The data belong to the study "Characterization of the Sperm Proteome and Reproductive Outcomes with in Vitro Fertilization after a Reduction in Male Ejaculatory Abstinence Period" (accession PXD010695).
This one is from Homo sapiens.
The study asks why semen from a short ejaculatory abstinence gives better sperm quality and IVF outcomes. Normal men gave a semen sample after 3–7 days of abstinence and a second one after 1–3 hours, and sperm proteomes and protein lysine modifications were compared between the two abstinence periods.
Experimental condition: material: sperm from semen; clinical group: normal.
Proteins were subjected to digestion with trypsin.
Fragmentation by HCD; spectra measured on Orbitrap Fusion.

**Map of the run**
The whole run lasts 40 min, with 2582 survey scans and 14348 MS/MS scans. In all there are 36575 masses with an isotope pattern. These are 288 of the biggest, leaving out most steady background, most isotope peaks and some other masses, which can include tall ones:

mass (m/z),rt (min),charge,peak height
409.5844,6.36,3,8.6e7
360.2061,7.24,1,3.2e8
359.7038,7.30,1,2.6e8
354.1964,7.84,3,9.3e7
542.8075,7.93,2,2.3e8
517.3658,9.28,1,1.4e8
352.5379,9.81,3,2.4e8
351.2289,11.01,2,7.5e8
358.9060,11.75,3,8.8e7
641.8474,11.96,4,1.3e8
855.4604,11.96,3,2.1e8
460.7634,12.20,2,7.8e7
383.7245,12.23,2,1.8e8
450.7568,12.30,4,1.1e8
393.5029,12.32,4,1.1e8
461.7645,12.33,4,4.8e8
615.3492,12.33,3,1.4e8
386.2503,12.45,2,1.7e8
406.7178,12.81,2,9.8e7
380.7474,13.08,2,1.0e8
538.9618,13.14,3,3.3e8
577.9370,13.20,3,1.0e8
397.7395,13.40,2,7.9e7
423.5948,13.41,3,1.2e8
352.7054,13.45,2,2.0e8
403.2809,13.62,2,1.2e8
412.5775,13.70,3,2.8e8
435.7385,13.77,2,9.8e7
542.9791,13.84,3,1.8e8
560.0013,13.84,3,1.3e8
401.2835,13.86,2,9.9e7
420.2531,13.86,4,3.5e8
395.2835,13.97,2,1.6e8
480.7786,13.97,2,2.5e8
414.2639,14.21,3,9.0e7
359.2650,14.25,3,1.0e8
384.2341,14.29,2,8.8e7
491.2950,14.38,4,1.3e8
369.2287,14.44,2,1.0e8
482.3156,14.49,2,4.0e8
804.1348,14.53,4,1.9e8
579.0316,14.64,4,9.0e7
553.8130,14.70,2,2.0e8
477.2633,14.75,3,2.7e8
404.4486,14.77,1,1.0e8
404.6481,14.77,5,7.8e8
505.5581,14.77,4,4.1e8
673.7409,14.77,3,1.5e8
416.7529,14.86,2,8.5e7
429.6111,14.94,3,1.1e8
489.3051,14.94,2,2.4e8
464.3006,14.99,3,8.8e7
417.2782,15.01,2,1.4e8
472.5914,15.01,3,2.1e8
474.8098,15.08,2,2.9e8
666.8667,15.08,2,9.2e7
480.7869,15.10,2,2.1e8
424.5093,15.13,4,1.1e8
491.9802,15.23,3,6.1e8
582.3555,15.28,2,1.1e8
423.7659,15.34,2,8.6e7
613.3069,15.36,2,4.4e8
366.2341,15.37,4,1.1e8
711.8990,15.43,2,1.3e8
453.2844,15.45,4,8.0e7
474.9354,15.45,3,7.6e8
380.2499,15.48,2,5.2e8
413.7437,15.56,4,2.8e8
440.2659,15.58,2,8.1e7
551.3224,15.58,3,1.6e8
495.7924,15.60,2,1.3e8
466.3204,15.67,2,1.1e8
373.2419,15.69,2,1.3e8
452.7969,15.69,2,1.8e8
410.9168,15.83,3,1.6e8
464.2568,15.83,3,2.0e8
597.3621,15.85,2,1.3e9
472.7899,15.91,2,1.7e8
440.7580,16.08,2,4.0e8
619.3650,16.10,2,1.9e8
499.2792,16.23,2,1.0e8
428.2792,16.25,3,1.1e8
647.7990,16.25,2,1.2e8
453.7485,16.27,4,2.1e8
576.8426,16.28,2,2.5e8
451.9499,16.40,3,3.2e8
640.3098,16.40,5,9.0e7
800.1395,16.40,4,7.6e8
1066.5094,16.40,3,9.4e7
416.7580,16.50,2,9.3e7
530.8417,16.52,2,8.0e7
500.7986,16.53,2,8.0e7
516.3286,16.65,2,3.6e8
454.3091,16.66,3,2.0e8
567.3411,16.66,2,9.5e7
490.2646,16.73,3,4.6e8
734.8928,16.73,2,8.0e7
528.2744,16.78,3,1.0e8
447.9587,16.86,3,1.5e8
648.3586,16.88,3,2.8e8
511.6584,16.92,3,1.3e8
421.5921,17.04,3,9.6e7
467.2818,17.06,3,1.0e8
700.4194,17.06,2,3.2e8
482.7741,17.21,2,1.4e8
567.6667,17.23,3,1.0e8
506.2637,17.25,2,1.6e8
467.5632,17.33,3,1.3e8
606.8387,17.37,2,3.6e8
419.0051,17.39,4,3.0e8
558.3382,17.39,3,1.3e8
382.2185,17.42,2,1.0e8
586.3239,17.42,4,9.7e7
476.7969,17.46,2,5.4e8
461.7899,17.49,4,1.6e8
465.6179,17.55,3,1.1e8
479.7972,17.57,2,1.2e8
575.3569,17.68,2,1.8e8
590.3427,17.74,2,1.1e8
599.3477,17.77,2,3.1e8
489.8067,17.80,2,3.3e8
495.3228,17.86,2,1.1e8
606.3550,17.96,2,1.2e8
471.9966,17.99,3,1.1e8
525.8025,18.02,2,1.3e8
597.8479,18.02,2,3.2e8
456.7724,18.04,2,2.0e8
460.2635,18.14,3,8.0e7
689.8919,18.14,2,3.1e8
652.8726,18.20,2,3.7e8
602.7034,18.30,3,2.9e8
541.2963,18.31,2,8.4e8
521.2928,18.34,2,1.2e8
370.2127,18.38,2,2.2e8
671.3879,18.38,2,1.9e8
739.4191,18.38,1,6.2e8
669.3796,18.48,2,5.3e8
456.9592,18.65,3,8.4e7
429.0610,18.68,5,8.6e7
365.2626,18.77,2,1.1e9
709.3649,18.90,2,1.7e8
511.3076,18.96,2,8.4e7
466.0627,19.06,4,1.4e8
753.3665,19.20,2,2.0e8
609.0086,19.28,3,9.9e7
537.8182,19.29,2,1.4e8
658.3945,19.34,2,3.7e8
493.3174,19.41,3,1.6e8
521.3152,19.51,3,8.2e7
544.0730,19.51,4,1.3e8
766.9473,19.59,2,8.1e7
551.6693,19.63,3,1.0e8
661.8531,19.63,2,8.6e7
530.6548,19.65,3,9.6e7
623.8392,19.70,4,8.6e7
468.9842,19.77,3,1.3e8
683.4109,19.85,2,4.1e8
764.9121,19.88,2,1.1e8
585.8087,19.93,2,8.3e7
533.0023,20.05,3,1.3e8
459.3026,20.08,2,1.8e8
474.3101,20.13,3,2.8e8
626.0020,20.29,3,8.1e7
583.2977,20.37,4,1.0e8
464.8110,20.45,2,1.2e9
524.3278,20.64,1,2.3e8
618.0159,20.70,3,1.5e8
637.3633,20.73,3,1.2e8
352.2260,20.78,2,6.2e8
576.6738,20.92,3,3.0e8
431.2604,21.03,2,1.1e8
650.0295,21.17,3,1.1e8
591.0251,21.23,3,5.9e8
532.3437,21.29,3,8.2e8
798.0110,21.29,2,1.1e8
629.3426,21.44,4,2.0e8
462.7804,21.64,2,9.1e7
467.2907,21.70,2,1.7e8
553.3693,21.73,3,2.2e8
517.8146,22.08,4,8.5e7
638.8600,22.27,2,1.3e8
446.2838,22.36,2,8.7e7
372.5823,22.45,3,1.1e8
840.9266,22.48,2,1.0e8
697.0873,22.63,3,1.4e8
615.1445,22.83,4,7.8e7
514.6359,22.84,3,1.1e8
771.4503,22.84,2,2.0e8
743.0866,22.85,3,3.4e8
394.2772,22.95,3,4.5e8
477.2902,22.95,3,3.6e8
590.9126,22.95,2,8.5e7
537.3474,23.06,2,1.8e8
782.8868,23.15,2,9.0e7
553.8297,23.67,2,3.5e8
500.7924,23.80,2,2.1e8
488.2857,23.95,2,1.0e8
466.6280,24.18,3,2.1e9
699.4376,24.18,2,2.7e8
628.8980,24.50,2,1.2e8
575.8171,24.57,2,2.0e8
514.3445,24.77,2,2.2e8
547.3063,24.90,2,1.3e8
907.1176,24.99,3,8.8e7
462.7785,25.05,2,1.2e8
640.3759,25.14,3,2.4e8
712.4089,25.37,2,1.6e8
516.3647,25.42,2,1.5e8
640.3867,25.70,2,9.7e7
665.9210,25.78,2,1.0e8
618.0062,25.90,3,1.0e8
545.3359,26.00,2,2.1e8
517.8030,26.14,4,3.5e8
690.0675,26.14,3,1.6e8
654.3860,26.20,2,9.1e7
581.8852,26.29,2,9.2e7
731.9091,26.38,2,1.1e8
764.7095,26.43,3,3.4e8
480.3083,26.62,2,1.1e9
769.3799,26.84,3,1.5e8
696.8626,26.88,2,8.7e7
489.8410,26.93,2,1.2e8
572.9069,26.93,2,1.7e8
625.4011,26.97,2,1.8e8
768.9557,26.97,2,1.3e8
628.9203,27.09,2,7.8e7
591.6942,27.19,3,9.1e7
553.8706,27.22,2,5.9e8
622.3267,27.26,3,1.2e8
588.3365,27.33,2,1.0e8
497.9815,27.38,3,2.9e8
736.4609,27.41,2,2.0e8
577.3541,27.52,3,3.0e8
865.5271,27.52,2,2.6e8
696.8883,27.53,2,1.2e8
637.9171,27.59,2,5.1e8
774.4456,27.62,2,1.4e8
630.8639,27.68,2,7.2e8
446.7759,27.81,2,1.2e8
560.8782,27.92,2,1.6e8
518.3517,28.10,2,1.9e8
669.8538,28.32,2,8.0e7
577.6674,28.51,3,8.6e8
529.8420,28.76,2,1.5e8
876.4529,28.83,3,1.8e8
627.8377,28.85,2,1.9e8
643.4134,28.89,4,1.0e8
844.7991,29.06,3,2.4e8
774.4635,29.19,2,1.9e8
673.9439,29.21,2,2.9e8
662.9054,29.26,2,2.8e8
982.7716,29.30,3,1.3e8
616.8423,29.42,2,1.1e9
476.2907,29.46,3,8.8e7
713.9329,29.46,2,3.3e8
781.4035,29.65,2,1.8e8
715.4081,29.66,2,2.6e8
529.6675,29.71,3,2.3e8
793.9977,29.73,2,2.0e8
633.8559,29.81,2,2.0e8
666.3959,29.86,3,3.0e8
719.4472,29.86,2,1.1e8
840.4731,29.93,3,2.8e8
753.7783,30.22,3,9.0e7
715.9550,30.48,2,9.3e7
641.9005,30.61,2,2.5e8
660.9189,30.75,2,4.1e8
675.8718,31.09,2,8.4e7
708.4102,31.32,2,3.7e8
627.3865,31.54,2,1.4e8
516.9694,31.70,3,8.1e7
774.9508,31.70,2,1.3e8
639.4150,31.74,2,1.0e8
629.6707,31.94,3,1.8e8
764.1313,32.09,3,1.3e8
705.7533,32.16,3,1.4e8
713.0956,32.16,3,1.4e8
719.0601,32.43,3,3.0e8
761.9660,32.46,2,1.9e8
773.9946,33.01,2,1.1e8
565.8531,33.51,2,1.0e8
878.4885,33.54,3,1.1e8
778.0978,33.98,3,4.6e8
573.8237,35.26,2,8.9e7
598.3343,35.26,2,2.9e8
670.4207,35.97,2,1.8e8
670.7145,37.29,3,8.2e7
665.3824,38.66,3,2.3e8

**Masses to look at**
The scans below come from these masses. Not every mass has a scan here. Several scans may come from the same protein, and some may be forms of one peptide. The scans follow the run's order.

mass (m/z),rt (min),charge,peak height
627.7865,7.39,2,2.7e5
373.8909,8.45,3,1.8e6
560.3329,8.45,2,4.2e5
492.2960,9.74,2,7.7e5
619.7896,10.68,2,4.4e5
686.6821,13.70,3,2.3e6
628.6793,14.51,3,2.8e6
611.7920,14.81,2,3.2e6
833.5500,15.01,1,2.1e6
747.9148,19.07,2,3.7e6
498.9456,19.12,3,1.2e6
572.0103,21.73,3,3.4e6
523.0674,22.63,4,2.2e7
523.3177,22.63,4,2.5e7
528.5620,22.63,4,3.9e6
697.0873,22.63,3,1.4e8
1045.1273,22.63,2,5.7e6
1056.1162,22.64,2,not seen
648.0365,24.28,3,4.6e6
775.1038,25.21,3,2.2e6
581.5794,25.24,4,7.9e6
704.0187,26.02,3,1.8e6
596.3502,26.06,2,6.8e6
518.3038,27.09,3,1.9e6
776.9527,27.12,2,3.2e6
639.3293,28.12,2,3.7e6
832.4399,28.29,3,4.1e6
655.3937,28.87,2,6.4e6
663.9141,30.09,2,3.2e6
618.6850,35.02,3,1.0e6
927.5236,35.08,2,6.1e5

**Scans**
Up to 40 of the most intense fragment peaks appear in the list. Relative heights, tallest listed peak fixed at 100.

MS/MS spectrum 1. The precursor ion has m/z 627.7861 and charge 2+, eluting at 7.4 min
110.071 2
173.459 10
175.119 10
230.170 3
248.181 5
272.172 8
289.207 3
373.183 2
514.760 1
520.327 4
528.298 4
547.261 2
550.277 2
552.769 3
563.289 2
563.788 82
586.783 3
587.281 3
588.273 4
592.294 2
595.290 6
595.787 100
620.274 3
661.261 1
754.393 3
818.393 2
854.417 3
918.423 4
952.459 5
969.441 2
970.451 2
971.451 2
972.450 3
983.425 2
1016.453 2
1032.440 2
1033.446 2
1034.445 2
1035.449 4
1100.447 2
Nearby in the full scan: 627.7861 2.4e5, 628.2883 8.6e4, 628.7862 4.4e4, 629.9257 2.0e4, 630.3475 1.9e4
Matched peaks:
mz,ion
175.12,y1+ +R
592.29,b3+ +[+229.1629]-SM[+15.9949]Q
818.39,b5+ +PE
373.18,y3-CH4SO+
528.30,b3-CH4SO+
754.39,b5-CH4SO+
1016.45,b7-CH4SO+
289.21,a1+
595.79,precursor-CH4SO++
230.17,cleaved tag
Putative IDs:
  [+229.1629]-SM[+15.9949]QPEM[+15.9949]DR (confidence 90%)
Source protein: Dynein regulatory complex subunit 7 (DRC7, Q8IY82)

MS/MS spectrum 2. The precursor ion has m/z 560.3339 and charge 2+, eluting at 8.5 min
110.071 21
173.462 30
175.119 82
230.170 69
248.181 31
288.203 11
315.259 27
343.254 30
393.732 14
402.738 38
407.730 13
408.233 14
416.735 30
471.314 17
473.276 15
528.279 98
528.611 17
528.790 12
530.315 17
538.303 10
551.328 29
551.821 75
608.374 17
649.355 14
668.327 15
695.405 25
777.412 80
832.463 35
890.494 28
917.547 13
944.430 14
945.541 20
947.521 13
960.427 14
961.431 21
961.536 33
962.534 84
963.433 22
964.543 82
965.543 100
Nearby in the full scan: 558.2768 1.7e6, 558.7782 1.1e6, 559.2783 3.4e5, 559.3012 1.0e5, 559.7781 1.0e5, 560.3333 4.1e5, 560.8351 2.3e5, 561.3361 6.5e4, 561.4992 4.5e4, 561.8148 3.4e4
Matched peaks:
mz,ion
175.12,y1+ +R
288.20,y2+ +I
649.36,y5+ +HSH
777.41,y7+ +GA
343.25,b1+ +[+229.1629]-I
471.31,b3+ +GA
608.37,b4+ +H
695.41,b5+ +S
832.46,b6+ +H
416.74,b6++
945.54,b7+ +I
473.28,b7++
408.23,y3-NH3+
407.73,b6-H2O++
315.26,a1+
917.55,a7+
551.33,precursor-H2O++
551.82,precursor-NH3++
110.07,imm. H
230.17,cleaved tag
Putative IDs:
  [+229.1629]-IGAHSHIR (confidence 99%)
Source protein: RuvB-like 2 (RUVBL2, Q9Y230)

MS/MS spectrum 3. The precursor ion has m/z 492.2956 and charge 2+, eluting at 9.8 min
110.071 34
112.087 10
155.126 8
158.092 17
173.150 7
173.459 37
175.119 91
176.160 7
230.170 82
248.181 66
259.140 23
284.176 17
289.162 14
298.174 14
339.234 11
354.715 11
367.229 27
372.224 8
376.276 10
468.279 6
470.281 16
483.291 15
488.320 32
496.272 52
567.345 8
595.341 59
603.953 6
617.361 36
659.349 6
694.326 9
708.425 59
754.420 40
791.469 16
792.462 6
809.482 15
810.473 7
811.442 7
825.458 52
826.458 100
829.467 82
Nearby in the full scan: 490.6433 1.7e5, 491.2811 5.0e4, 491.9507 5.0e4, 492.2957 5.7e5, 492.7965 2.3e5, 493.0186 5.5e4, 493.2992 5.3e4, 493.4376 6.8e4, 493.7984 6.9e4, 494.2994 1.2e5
Matched peaks: nothing assigned
Putative IDs: no peptide assigned

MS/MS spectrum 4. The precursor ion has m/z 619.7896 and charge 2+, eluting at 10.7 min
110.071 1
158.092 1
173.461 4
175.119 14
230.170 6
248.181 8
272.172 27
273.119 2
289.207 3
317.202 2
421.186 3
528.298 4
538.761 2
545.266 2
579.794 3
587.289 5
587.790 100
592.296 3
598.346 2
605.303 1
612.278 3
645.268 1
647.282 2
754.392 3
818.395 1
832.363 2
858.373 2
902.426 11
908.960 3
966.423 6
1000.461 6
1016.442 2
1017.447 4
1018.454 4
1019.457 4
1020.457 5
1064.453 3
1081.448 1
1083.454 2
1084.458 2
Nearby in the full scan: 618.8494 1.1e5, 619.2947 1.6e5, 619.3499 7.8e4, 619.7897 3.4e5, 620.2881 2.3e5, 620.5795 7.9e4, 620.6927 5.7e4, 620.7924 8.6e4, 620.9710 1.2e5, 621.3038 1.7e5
Against scan 1, the neutral mass is about 15.99 Da lighter. Recurring here: scan 1's b3+, b5+ and y1+.
Matched peaks:
mz,ion
175.12,y1+ +R
421.19,y3+ +MD
647.28,y5+ +PE
317.20,b1+ +[+229.1629]-S
592.30,b3+ +M[+15.9949]Q
818.40,b5+ +PE
1064.45,b7+ +MD
158.09,y1-NH3+
273.12,y2-NH3+
858.37,y7-CH4SO+
528.30,b3-CH4SO+
754.39,b5-CH4SO+
1000.46,b7-CH4SO+
289.21,a1+
587.79,precursor-CH4SO++
230.17,cleaved tag
Putative IDs:
  [+229.1629]-SM[+15.9949]QPEMDR (confidence 90%)
Source protein: Dynein regulatory complex subunit 7 (DRC7, Q8IY82)

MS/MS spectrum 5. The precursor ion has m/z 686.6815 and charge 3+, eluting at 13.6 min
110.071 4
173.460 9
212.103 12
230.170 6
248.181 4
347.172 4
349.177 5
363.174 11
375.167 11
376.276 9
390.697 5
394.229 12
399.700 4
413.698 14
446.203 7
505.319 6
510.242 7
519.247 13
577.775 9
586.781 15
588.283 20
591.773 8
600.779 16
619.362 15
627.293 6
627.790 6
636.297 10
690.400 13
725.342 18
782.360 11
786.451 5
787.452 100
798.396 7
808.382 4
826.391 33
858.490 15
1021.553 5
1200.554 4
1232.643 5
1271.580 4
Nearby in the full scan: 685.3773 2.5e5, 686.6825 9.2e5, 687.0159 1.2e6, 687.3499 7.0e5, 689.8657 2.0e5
Matched peaks:
mz,ion
376.28,y1+ +K[+229.1629]
505.32,y2+ +E
619.36,y3+ +N
690.40,y4+ +A
787.45,y5+ +P
394.23,y5++
858.49,y6+ +A
1021.55,y7+ +Y
1232.64,y9+ +PN
588.28,b3+ +[+229.1629]-NED
725.34,b4+ +H
363.17,b4++
826.39,b5+ +T
413.70,b5++
519.25,b7++ +PN
1200.55,b8+ +Y
600.78,b8++
1271.58,b9+ +A
636.30,b9++
808.38,b5-H2O+
510.24,b7-H2O++
591.77,b8-H2O++
627.29,b9-H2O++
627.79,b9-NH3++
798.40,a5+
212.10,PN internal
375.17,PNY internal
446.20,PNYA internal
110.07,imm. H
230.17,cleaved tag
Putative IDs:
  [+229.1629]-NEDHTPNYAPANEK[+229.1629] (confidence 99%)
Source protein: Equatorin (EQTN, Q9NQ60)

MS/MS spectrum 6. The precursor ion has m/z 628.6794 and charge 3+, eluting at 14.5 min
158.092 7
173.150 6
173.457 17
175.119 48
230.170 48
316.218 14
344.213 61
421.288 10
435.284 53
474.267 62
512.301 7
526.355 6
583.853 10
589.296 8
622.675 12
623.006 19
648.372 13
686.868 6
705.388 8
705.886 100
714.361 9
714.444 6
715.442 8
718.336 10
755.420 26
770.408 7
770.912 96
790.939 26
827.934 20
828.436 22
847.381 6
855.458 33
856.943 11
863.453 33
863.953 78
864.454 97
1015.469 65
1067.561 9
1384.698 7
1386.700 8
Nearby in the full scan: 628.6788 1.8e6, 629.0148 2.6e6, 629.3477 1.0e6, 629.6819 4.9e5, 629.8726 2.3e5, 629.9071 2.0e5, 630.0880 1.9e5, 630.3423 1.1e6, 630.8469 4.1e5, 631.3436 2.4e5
Matched peaks:
mz,ion
175.12,y1+ +R
474.27,y4+ +VAE
589.30,y5+ +D
718.34,y6+ +E
847.38,y7+ +E
1015.47,y9+ +PA
686.87,y10++ +K[+229.1629]
770.91,y12++ +PA
344.21,b1+ +[+229.1629]-N
512.30,b3+ +PA
435.28,b4++ +K[+229.1629]
583.85,b7++ +PAE
648.37,b8++ +E
705.89,b9++ +D
755.42,b10++ +V
790.94,b11++ +A
855.46,b12++ +E
158.09,y1-NH3+
316.22,a1+
622.68,precursor-H2O+++
623.01,precursor-NH3+++
526.36,PAK[+229.1629] internal
230.17,cleaved tag
Putative IDs:
  [+229.1629]-NPAK[+229.1629]PAEEDVAER (confidence 99%)
Source protein: Dynein regulatory complex subunit 7 (DRC7, Q8IY82)

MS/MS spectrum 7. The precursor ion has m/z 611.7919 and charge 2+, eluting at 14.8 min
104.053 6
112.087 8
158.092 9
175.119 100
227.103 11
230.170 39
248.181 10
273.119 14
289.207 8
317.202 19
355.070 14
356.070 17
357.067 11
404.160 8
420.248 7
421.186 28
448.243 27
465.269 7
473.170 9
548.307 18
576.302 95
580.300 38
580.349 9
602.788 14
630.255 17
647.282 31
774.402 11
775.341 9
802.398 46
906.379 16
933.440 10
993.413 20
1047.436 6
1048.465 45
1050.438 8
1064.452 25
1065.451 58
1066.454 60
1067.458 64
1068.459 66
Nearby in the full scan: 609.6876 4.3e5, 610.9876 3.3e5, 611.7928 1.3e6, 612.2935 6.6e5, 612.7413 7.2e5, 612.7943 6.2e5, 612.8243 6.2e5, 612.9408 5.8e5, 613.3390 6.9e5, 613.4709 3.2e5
Relative to scan 4, the neutral mass is about 16.00 Da lighter. Shared peaks include that scan's b1+, y1+, y3+ and y5+. Moved by the same mass: scan 4's b3+ to 576.30, b5+ to 802.40, b7+ to 1048.47.
Matched peaks:
mz,ion
175.12,y1+ +R
421.19,y3+ +MD
647.28,y5+ +PE
775.34,y6+ +Q
906.38,y7+ +M
317.20,b1+ +[+229.1629]-S
448.24,b2+ +M
576.30,b3+ +Q
802.40,b5+ +PE
933.44,b6+ +M
1048.47,b7+ +D
158.09,y1-NH3+
273.12,y2-NH3+
404.16,y3-NH3+
630.26,y5-NH3+
289.21,a1+
420.25,a2+
548.31,a3+
774.40,a5+
602.79,precursor-H2O++
227.10,PE internal
473.17,PEMD internal
104.05,imm. M
112.09,imm. R-NH3
230.17,cleaved tag
Putative IDs:
  [+229.1629]-SMQPEMDR (confidence 99%)
Source protein: Dynein regulatory complex subunit 7 (DRC7, Q8IY82)

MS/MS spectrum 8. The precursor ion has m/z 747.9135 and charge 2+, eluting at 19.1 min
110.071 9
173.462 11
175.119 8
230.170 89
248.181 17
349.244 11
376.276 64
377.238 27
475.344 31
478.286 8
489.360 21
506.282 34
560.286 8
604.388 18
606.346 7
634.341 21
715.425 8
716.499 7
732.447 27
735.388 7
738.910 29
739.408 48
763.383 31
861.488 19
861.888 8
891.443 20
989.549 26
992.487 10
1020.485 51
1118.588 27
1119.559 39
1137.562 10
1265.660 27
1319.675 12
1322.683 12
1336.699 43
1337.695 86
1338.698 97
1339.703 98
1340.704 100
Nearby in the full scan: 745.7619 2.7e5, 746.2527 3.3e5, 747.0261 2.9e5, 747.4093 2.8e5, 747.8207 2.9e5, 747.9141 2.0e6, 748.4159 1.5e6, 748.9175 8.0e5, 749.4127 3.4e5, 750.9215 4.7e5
Matched peaks:
mz,ion
376.28,y1+ +K[+229.1629]
475.34,y2+ +V
604.39,y3+ +E
732.45,y4+ +Q
861.49,y5+ +E
989.55,y6+ +Q
1118.59,y7+ +E
377.24,b1+ +[+229.1629]-F
506.28,b2+ +E
634.34,b3+ +Q
763.38,b4+ +E
891.44,b5+ +Q
1020.49,b6+ +E
1119.56,b7+ +V
715.43,y4-NH3+
349.24,a1+
478.29,a2+
606.35,a3+
735.39,a4+
992.49,a6+
738.91,precursor-H2O++
739.41,precursor-NH3++
230.17,cleaved tag
Putative IDs:
  [+229.1629]-FEQEQEVK[+229.1629] (confidence 99%)
Source protein: Dynein regulatory complex subunit 7 (DRC7, Q8IY82)

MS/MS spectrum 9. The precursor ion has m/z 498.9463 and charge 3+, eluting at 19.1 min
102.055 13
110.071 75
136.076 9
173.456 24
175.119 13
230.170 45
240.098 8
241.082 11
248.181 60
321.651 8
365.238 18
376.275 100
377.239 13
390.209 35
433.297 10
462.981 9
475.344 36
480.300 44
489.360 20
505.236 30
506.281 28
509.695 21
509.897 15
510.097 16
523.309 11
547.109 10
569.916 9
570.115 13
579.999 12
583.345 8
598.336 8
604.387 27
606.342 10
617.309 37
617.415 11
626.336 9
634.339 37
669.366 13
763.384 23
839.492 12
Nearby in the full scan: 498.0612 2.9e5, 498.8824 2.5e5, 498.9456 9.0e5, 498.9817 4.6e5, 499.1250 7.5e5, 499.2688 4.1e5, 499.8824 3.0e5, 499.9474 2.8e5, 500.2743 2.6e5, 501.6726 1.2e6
Same neutral mass as scan 8, at another charge and at about the same time. Recurring here: scan 8's b1+, b2+, b3+, b4+, y1+, y2+ and y3+.
Matched peaks:
mz,ion
376.28,y1+ +K[+229.1629]
475.34,y2+ +V
604.39,y3+ +E
377.24,b1+ +[+229.1629]-F
506.28,b2+ +E
634.34,b3+ +Q
763.38,b4+ +E
617.31,b3-NH3+
606.34,a3+
102.06,imm. E
230.17,cleaved tag
Putative IDs:
  [+229.1629]-FEQEQEVK[+229.1629] (confidence 99%)
Source protein: Dynein regulatory complex subunit 7 (DRC7, Q8IY82)

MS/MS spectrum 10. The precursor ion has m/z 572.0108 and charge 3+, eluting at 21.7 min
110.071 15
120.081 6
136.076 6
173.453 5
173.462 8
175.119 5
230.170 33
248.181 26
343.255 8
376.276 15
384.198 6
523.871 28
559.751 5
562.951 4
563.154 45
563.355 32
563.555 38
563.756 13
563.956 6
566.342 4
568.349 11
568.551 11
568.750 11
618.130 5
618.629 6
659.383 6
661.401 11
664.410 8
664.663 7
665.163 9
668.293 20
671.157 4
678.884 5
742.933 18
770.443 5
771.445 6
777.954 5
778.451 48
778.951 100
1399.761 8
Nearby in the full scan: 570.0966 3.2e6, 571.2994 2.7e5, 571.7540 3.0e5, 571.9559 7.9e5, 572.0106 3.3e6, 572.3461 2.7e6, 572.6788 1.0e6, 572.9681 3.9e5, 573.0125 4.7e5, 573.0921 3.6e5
Matched peaks:
mz,ion
376.28,y1+ +K[+229.1629]
523.87,y5++
661.40,y7++ +C[+57.0215]D
668.29,b3+ +[+229.1629]-YC[+57.0215]D
566.34,precursor-NH3+++
136.08,imm. Y
230.17,cleaved tag
Putative IDs:
  [+229.1629]-YC[+57.0215]DSLLK[+229.1629]K[+229.1629] (confidence 90%)
Source protein: Cullin-1 (CUL1, Q13616)

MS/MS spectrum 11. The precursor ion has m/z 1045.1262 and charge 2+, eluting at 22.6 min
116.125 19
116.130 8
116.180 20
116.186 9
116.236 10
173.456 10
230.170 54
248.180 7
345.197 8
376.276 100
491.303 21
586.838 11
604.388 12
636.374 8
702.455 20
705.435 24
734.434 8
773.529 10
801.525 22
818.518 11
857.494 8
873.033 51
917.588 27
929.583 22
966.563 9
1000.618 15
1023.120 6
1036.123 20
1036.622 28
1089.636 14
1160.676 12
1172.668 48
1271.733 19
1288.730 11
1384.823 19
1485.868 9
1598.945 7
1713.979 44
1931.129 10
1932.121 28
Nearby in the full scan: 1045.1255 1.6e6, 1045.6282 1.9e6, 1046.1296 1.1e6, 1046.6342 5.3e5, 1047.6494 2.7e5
Matched peaks:
mz,ion
376.28,y1+ +K[+229.1629]
491.30,y2+ +D
604.39,y3+ +I
705.44,y4+ +T
818.52,y5+ +I
917.59,y6+ +V
1089.64,y8+ +GD
1160.68,y9+ +A
1288.73,y10+ +Q
873.03,y12++ +K[+229.1629]V
345.20,b1+ +[+229.1629]-D
702.46,b2+ +K[+229.1629]
801.53,b3+ +V
929.58,b4+ +Q
1000.62,b5+ +A
1172.67,b7+ +GD
586.84,b7++
1271.73,b8+ +V
636.37,b8++
1384.82,b9+ +I
1485.87,b10+ +T
1598.95,b11+ +I
1713.98,b12+ +D
857.49,b12++
734.43,b10-H2O++
773.53,a3+
1036.12,precursor-H2O++
1036.62,precursor-NH3++
230.17,cleaved tag
Putative IDs:
  [+229.1629]-DK[+229.1629]VQAGDVITIDK[+229.1629] (confidence 99%)
Source protein: RuvB-like 2 (RUVBL2, Q9Y230)

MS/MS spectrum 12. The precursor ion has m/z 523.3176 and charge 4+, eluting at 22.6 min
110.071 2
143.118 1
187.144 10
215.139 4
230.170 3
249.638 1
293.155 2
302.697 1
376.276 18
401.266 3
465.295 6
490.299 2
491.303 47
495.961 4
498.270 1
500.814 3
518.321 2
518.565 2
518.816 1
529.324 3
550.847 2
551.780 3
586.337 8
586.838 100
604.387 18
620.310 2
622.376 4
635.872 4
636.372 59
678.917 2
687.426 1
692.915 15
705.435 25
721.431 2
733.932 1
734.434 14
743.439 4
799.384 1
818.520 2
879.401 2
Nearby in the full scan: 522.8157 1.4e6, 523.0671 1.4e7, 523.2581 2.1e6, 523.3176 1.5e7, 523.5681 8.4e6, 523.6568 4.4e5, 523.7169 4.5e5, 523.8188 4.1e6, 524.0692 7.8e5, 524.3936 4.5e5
Matched peaks:
mz,ion
376.28,y1+ +K[+229.1629]
491.30,y2+ +D
604.39,y3+ +I
302.70,y3++
705.44,y4+ +T
818.52,y5+ +I
401.27,b3++ +[+229.1629]-DK[+229.1629]V
465.30,b4++ +Q
500.81,b5++ +A
529.32,b6++ +G
586.84,b7++ +D
636.37,b8++ +V
692.92,b9++ +I
743.44,b10++ +T
687.43,y4-H2O+
734.43,b10-H2O++
518.57,precursor-H2O++++
518.82,precursor-NH3++++
187.14,IT-CO internal
215.14,IT internal
230.17,cleaved tag
Putative IDs:
  [+229.1629]-DK[+229.1629]VQAGDVITIDK[+229.1629] as its M+1 isotope (confidence 99%)
Source protein: RuvB-like 2 (RUVBL2, Q9Y230)

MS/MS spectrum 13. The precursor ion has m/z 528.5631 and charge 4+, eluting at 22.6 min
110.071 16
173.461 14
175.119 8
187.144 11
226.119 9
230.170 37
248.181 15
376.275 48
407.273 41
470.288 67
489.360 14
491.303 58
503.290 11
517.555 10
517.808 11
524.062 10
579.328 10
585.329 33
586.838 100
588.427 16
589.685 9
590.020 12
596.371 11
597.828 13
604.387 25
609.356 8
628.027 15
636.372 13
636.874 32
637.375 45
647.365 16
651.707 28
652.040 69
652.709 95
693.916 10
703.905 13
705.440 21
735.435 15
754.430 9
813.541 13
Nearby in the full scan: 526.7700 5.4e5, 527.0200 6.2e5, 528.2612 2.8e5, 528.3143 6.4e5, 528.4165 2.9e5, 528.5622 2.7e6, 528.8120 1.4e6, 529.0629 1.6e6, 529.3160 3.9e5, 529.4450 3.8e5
Against scan 11, this peptide measures about 21.99 Da heavier. Recurring here: scan 11's y1+, y2+, y3+ and y4+. Shifted by that mass, divided by the ion's charge: that scan's b7++ to 597.83, b8++ to 647.37.
Matched peaks:
mz,ion
376.28,y1+ +K[+229.1629]
491.30,y2+ +D
604.39,y3+ +I
705.44,y4+ +T
589.69,y12+++
597.83,b7++
647.37,b8++ +V
703.91,b9++ +I
754.43,b10++ +T
524.06,precursor-H2O++++
230.17,cleaved tag
590.02,y12+++ isotope
Putative IDs:
  [+229.1629]-DK[+229.1629]VQAGDVITIDK[+229.1629] and a sodium ion in place of a proton (+21.982 Da), position not fixed by the fragments (confidence 90%)
Source protein: RuvB-like 2 (RUVBL2, Q9Y230)

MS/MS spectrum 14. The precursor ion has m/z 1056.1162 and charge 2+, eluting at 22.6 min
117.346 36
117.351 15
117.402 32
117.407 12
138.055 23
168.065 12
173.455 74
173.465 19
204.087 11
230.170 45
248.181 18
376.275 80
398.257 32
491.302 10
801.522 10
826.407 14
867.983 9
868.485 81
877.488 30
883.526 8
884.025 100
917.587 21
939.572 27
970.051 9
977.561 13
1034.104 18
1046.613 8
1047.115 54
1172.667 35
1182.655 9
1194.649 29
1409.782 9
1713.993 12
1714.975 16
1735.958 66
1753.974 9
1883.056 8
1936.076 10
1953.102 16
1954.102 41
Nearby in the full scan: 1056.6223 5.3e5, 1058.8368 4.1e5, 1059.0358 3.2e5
Compared with scan 11, the neutral mass is about 21.98 Da heavier. Shared peaks include scan 11's b3+, b7+ and y1+. Moved by the same mass, divided by the ion's charge: scan 11's b12+ to 1735.96, b12++ to 868.49, y6+ to 939.57, y9+ to 1182.66, y12++ to 884.03.
Matched peaks:
mz,ion
376.28,y1+ +K[+229.1629]
939.57,y6+
1182.66,y9+ +AGD
1409.78,y11+ +VQ
884.03,y12++ +K[+229.1629]
801.52,b3+ +[+229.1629]-DK[+229.1629]V
1172.67,b7+
1735.96,b12+
868.49,b12++
1047.12,precursor-H2O++
230.17,cleaved tag
Putative IDs:
  [+229.1629]-DK[+229.1629]VQAGDVITIDK[+229.1629] and a sodium ion in place of a proton (+21.982 Da), position not fixed by the fragments (confidence 90%)
Source protein: RuvB-like 2 (RUVBL2, Q9Y230)

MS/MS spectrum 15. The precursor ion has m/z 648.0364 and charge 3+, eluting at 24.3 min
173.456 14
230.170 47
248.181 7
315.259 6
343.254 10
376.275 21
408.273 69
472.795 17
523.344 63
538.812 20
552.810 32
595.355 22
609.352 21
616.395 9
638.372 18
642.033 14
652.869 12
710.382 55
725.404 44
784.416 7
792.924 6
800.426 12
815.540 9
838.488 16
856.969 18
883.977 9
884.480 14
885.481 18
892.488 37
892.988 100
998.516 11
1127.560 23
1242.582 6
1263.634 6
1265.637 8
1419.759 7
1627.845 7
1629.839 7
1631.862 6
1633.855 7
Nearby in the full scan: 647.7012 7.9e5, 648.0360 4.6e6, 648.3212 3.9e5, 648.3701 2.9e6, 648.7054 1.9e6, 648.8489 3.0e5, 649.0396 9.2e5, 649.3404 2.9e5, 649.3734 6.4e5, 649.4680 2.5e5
Matched peaks:
mz,ion
376.28,y1+ +K[+229.1629]
523.34,y2+ +F
638.37,y3+ +D
725.40,y4+ +S
838.49,y5+ +L
998.52,y6+ +C[+57.0215]
1127.56,y7+ +E
1242.58,y8+ +D
800.43,y9++ +K[+229.1629]
343.25,b1+ +[+229.1629]-L
815.54,b3+ +K[+229.1629]D
408.27,b3++
472.80,b4++ +E
552.81,b5++ +C[+57.0215]
609.35,b6++ +L
652.87,b7++ +S
1419.76,b8+ +D
710.38,b8++
315.26,a1+
642.03,precursor-H2O+++
230.17,cleaved tag
Putative IDs:
  [+229.1629]-LK[+229.1629]DEC[+57.0215]LSDFK[+229.1629] (confidence 99%)
Source protein: Dynein regulatory complex subunit 7 (DRC7, Q8IY82)

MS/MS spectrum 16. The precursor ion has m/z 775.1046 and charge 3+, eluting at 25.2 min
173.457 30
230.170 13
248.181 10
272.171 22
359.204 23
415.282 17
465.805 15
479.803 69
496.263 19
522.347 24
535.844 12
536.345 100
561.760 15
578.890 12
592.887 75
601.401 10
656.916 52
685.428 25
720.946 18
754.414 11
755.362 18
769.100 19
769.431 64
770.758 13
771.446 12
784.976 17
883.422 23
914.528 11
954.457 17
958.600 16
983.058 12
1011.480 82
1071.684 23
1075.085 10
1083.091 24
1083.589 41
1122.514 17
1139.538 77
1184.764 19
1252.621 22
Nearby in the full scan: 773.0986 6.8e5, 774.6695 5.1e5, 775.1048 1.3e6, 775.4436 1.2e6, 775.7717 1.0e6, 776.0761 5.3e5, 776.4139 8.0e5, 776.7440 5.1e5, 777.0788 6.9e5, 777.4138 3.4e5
Matched peaks:
mz,ion
272.17,y2+ +PR
359.20,y3+ +S
496.26,y4+ +H
755.36,y6+ +C[+57.0215]V
883.42,y7+ +Q
954.46,y8+ +A
1011.48,y9+ +G
1139.54,y10+ +Q
1252.62,y11+ +I
415.28,b3++ +[+229.1629]-K[+229.1629]LE
958.60,b4+ +E
479.80,b4++
1071.68,b5+ +L
536.35,b5++
1184.76,b6+ +I
592.89,b6++
656.92,b7++ +Q
685.43,b8++ +G
720.95,b9++ +A
784.98,b10++ +Q
914.53,b12++ +C[+57.0215]V
983.06,b13++ +H
1122.51,y10-NH3+
561.76,y10-NH3++
769.10,precursor-H2O+++
769.43,precursor-NH3+++
230.17,cleaved tag
Putative IDs:
  [+229.1629]-K[+229.1629]LEELIQGAQC[+57.0215]VHSPR (confidence 99%)
Source protein: Superkiller complex protein 2 (SKIC2, Q15477)

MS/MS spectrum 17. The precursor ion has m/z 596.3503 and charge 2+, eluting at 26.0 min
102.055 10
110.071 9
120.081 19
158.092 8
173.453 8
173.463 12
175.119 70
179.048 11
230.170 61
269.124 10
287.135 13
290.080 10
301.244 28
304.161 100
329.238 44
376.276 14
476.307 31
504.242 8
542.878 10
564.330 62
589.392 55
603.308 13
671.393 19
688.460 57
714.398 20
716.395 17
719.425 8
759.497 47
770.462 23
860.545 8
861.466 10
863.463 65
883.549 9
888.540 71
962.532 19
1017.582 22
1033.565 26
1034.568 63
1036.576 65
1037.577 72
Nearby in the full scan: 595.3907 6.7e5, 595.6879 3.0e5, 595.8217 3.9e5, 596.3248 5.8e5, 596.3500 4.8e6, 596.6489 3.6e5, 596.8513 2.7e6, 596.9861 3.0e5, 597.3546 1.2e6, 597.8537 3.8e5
Matched peaks:
mz,ion
175.12,y1+ +R
304.16,y2+ +E
504.24,y4+ +AE
603.31,y5+ +V
716.40,y6+ +L
863.46,y7+ +F
329.24,b1+ +[+229.1629]-V
476.31,b2+ +F
589.39,b3+ +L
688.46,b4+ +V
759.50,b5+ +A
888.54,b6+ +E
1017.58,b7+ +E
158.09,y1-NH3+
287.14,y2-NH3+
301.24,a1+
860.55,a6+
102.06,imm. E
120.08,imm. F
230.17,cleaved tag
Putative IDs:
  [+229.1629]-VFLVAEER (confidence 99%)
Source protein: Dynein regulatory complex subunit 7 (DRC7, Q8IY82)

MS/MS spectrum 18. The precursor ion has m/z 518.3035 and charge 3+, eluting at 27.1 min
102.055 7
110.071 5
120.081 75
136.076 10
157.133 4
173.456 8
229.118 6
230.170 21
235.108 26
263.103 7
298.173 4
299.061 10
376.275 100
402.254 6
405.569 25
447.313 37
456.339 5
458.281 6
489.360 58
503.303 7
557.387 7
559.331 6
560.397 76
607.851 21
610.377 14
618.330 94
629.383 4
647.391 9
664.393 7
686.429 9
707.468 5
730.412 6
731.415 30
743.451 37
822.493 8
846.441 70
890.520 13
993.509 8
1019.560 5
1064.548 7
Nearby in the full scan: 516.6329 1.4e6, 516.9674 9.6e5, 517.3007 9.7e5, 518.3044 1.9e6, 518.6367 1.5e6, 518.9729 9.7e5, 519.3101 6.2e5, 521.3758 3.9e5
Matched peaks:
mz,ion
376.28,y1+ +K[+229.1629]
489.36,y2+ +L
560.40,y3+ +A
707.47,y4+ +F
822.49,y5+ +N[+0.9840]
402.25,b2+ +[+229.1629]-AT
503.30,b3+ +T
618.33,b4+ +D
731.42,b5+ +L
846.44,b6+ +N[+0.9840]
993.51,b7+ +F
1064.55,b8+ +A
229.12,DL internal
235.11,N[+0.9840]F-CO internal
263.10,N[+0.9840]F internal
120.08,imm. F
230.17,cleaved tag
Putative IDs:
  [+229.1629]-ATTDLN[+0.9840]FALK[+229.1629] (confidence 99%)
Source protein: Equatorin (EQTN, Q9NQ60)

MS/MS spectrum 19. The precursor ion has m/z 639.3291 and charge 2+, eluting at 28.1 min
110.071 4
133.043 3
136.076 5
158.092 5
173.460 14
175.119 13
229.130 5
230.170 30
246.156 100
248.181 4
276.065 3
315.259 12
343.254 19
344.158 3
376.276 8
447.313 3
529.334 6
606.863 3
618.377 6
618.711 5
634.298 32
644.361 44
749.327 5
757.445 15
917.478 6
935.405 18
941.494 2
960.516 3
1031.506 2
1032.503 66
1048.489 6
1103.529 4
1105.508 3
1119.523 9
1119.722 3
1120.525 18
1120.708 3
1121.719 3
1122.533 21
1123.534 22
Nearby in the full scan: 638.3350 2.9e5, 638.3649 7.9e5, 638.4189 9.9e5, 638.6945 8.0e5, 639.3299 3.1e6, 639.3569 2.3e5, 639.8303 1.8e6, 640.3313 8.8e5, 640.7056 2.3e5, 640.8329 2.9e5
Matched peaks:
mz,ion
175.12,y1+ +R
246.16,y2+ +A
634.30,y5+ +IC[+57.0215]D
749.33,y6+ +D
935.41,y7+ +W
343.25,b1+ +[+229.1629]-L
529.33,b2+ +W
644.36,b3+ +D
757.45,b4+ +I
917.48,b5+ +C[+57.0215]
1032.50,b6+ +D
158.09,y1-NH3+
229.13,y2-NH3+
344.16,y3-NH3+
315.26,a1+
276.07,C[+57.0215]D internal
133.04,imm. C(cam)
230.17,cleaved tag
Putative IDs:
  [+229.1629]-LWDIC[+57.0215]DAR (confidence 99%)
Source protein: Sperm flagellar protein 2 (SPEF2, Q9C093)

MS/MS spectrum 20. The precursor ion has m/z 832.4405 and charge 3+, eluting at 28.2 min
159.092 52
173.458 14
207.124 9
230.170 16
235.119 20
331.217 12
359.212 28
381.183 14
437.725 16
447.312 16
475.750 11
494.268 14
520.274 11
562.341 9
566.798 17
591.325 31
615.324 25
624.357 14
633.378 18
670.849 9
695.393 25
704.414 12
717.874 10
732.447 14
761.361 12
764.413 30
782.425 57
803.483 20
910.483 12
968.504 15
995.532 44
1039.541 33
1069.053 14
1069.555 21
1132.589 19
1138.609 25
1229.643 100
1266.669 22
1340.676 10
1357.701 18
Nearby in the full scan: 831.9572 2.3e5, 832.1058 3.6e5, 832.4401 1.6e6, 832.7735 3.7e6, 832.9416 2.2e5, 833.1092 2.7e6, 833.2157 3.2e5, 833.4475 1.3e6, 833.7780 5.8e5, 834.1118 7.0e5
Matched peaks:
mz,ion
494.27,y4+
591.33,y5+ +P
704.41,y6+ +L
995.53,y8+ +YQ
1132.59,y9+ +H
566.80,y9++
1229.64,y10+ +P
615.32,y10++
1357.70,y11+ +Q
764.41,y13++ +AV
1069.05,y19++
359.21,b1+ +[+229.1629]-E
624.36,b4+ +PPA
695.39,b5+ +A
782.43,b6+ +S
968.50,b7+ +W
1039.54,b8+ +A
1138.61,b9+ +V
1266.67,b10+ +Q
1340.68,y11-NH3+
331.22,a1+
207.12,PH-CO internal
235.12,PH internal
159.09,imm. W
230.17,cleaved tag
1069.56,y19++ isotope
Putative IDs:
  [+229.1629]-EPPAASWAVQPHYQLPTAFR (confidence 99%)
Source protein: Xaa-Arg dipeptidase (PM20D2, Q8IYS1)

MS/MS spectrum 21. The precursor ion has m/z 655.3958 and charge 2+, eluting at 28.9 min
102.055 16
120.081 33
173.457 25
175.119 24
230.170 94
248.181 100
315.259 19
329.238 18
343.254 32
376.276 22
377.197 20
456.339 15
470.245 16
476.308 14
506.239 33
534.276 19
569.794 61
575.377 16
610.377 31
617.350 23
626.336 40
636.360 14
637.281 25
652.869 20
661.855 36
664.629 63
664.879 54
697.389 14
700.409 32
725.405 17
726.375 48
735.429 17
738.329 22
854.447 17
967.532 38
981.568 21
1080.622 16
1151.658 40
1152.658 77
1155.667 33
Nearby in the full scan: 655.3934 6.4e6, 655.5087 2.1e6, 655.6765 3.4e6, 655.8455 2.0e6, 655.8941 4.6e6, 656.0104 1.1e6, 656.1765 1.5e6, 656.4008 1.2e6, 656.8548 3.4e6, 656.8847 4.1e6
Matched peaks:
mz,ion
376.28,y1+ +K[+229.1629]
610.38,y3+ +FS
725.41,y4+ +D
854.45,y5+ +E
967.53,y6+ +L
343.25,b1+ +[+229.1629]-I
456.34,b2+ +L
700.41,b4+ +ED
315.26,a1+
102.06,imm. E
120.08,imm. F
230.17,cleaved tag
Putative IDs:
  [+229.1629]-ILEDFSK[+229.1629] (confidence 80%)
  another sequence or form (confidence 20%)
Source protein: Superkiller complex protein 2 (SKIC2, Q15477), if the peptide is right

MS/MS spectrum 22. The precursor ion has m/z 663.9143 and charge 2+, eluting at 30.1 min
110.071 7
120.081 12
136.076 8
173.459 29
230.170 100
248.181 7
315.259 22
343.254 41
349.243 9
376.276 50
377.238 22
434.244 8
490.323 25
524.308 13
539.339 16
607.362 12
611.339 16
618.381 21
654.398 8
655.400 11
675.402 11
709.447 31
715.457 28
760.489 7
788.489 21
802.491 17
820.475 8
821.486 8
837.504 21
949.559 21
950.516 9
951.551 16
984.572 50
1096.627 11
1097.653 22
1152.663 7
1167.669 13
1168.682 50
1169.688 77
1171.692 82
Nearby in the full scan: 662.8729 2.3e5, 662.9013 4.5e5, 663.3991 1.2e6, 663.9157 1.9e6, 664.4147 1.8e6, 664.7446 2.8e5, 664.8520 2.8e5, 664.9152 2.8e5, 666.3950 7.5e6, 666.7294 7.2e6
Matched peaks:
mz,ion
376.28,y1+ +K[+229.1629]
539.34,y2+ +Y
709.45,y4+ +GL
837.50,y5+ +Q
984.57,y6+ +F
343.25,b1+ +[+229.1629]-L
490.32,b2+ +F
618.38,b3+ +Q
675.40,b4+ +G
788.49,b5+ +L
951.55,b6+ +Y
820.48,y5-NH3+
315.26,a1+
760.49,a5+
655.40,precursor-NH3++
120.08,imm. F
136.08,imm. Y
230.17,cleaved tag
Putative IDs:
  [+229.1629]-LFQGLYK[+229.1629] (confidence 99%)
Source protein: Ankyrin repeat and MYND domain-containing protein 1 (ANKMY1, Q9P2S6)

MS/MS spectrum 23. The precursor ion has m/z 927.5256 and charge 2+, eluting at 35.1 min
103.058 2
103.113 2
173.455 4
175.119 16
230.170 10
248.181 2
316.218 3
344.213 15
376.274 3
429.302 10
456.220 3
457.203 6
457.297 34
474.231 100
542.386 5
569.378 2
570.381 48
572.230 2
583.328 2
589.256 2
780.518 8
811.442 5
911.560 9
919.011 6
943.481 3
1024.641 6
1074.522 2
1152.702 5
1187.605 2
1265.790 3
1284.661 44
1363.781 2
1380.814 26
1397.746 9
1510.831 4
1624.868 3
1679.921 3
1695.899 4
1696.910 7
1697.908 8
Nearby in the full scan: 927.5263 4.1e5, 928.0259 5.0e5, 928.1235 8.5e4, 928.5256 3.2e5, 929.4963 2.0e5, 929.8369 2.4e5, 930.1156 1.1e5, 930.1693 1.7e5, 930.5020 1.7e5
Matched peaks:
mz,ion
175.12,y1+ +R
474.23,y4+ +PSD
589.26,y5+ +D
943.48,y8+ +LQI
1074.52,y9+ +M
1187.61,y10+ +L
1284.66,y11+ +P
1397.75,y12+ +L
1510.83,y13+ +L
344.21,b1+ +[+229.1629]-N
457.30,b2+ +L
570.38,b3+ +L
780.52,b5+ +PL
911.56,b6+ +M
1024.64,b7+ +L
1152.70,b8+ +Q
1265.79,b9+ +I
1380.81,b10+ +D
1679.92,b13+ +PSD
456.22,y4-H2O+
457.20,y4-NH3+
572.23,y5-NH3+
1363.78,b10-NH3+
316.22,a1+
429.30,a2+
542.39,a3+
919.01,precursor-NH3++
583.33,PLMLQ internal
230.17,cleaved tag
Putative IDs:
  [+229.1629]-NLLPLMLQIDPSDR (confidence 99%)
Source protein: Serine/threonine kinase-like domain-containing protein STKLD1 (STKLD1, Q8NE28)

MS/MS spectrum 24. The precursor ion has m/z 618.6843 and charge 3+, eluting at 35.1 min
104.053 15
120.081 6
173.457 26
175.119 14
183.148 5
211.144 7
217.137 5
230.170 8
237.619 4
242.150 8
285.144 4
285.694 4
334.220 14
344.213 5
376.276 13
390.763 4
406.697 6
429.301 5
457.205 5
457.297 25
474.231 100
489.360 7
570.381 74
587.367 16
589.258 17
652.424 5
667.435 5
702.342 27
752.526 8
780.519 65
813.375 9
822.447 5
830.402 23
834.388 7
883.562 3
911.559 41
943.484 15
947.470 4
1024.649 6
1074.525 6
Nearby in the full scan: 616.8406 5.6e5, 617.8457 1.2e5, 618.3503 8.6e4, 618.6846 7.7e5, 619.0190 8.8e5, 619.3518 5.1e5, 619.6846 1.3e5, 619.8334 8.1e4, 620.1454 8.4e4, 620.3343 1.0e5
Same neutral mass as scan 23, at another charge and at about the same time. Shared peaks include scan 23's b5+, b6+, b7+, y1+, y4+, y5+, y8+ and y9+.
Matched peaks:
mz,ion
175.12,y1+ +R
474.23,y4+ +PSD
237.62,y4++
589.26,y5+ +D
702.34,y6+ +I
830.40,y7+ +Q
943.48,y8+ +L
1074.53,y9+ +M
344.21,b1+ +[+229.1629]-N
457.30,b2+ +L
570.38,b3+ +L
667.44,b4+ +P
780.52,b5+ +L
911.56,b6+ +M
1024.65,b7+ +L
457.21,y4-NH3+
813.38,y7-NH3+
406.70,y7-H2O++
429.30,a2+
752.53,a5+
883.56,a6+
183.15,LP-CO internal
211.14,LP internal
242.15,LQ internal
104.05,imm. M
230.17,cleaved tag
Putative IDs:
  [+229.1629]-NLLPLMLQIDPSDR (confidence 99%)
Source protein: Serine/threonine kinase-like domain-containing protein STKLD1 (STKLD1, Q8NE28)

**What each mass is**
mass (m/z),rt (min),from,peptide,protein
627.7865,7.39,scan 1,[+229.1629]-SM[+15.9949]QPEM[+15.9949]DR,DRC7
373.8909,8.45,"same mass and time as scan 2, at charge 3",[+229.1629]-IGAHSHIR,RUVBL2
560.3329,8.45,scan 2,[+229.1629]-IGAHSHIR,RUVBL2
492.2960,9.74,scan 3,unassigned,-
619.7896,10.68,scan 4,[+229.1629]-SM[+15.9949]QPEMDR,DRC7
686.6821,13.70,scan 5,[+229.1629]-NEDHTPNYAPANEK[+229.1629],EQTN
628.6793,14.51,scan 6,[+229.1629]-NPAK[+229.1629]PAEEDVAER,DRC7
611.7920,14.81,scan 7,[+229.1629]-SMQPEMDR,DRC7
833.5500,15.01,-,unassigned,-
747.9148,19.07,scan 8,[+229.1629]-FEQEQEVK[+229.1629],DRC7
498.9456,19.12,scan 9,[+229.1629]-FEQEQEVK[+229.1629],DRC7
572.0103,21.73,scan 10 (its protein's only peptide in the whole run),[+229.1629]-YC[+57.0215]DSLLK[+229.1629]K[+229.1629],CUL1 (rests on one peptide)
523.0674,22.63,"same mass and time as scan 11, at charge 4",[+229.1629]-DK[+229.1629]VQAGDVITIDK[+229.1629],RUVBL2
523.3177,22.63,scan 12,[+229.1629]-DK[+229.1629]VQAGDVITIDK[+229.1629] as its M+1 isotope,RUVBL2
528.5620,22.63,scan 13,"[+229.1629]-DK[+229.1629]VQAGDVITIDK[+229.1629] plus a sodium ion in place of a proton (+21.982 Da), site not determined",RUVBL2
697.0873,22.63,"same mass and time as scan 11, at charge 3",[+229.1629]-DK[+229.1629]VQAGDVITIDK[+229.1629],RUVBL2
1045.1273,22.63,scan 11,[+229.1629]-DK[+229.1629]VQAGDVITIDK[+229.1629],RUVBL2
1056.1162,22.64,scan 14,"[+229.1629]-DK[+229.1629]VQAGDVITIDK[+229.1629] and a sodium ion in place of a proton (+21.982 Da), position not fixed by the fragments",RUVBL2
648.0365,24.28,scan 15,[+229.1629]-LK[+229.1629]DEC[+57.0215]LSDFK[+229.1629],DRC7
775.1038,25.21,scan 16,[+229.1629]-K[+229.1629]LEELIQGAQC[+57.0215]VHSPR,SKIC2
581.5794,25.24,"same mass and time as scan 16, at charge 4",[+229.1629]-K[+229.1629]LEELIQGAQC[+57.0215]VHSPR,SKIC2
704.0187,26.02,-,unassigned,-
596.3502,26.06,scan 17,[+229.1629]-VFLVAEER,DRC7
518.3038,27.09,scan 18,[+229.1629]-ATTDLN[+0.9840]FALK[+229.1629],EQTN
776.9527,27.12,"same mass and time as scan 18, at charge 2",[+229.1629]-ATTDLN[+0.9840]FALK[+229.1629],EQTN
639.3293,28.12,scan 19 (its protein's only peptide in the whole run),[+229.1629]-LWDIC[+57.0215]DAR,SPEF2 (rests on one peptide)
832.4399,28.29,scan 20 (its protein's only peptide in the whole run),[+229.1629]-EPPAASWAVQPHYQLPTAFR,PM20D2 (rests on one peptide)
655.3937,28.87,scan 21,[+229.1629]-ILEDFSK[+229.1629] (uncertain),"SKIC2, if the peptide is right"
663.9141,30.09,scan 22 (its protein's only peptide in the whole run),[+229.1629]-LFQGLYK[+229.1629],ANKMY1 (rests on one peptide)
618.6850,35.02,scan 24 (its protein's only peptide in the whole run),[+229.1629]-NLLPLMLQIDPSDR,STKLD1 (rests on one peptide)
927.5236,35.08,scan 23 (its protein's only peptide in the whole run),[+229.1629]-NLLPLMLQIDPSDR,STKLD1 (rests on one peptide)

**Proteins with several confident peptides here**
- Scans 1, 4, 6, 7, 8, 9, 15 and 17: 5 peptides of Dynein regulatory complex subunit 7 (DRC7, Q8IY82). These scans cover residues 258-265, 518-525, 595-615 and 772-781 of its 874 residues.
- Scans 2, 11, 12, 13 and 14: 2 peptides of RuvB-like 2 (RUVBL2, Q9Y230). These scans cover residues 22-29 and 185-197 of its 463 residues.
- Scans 5 and 18: 2 peptides of Equatorin (EQTN, Q9NQ60). These scans cover residues 44-57 and 86-95 of its 294 residues.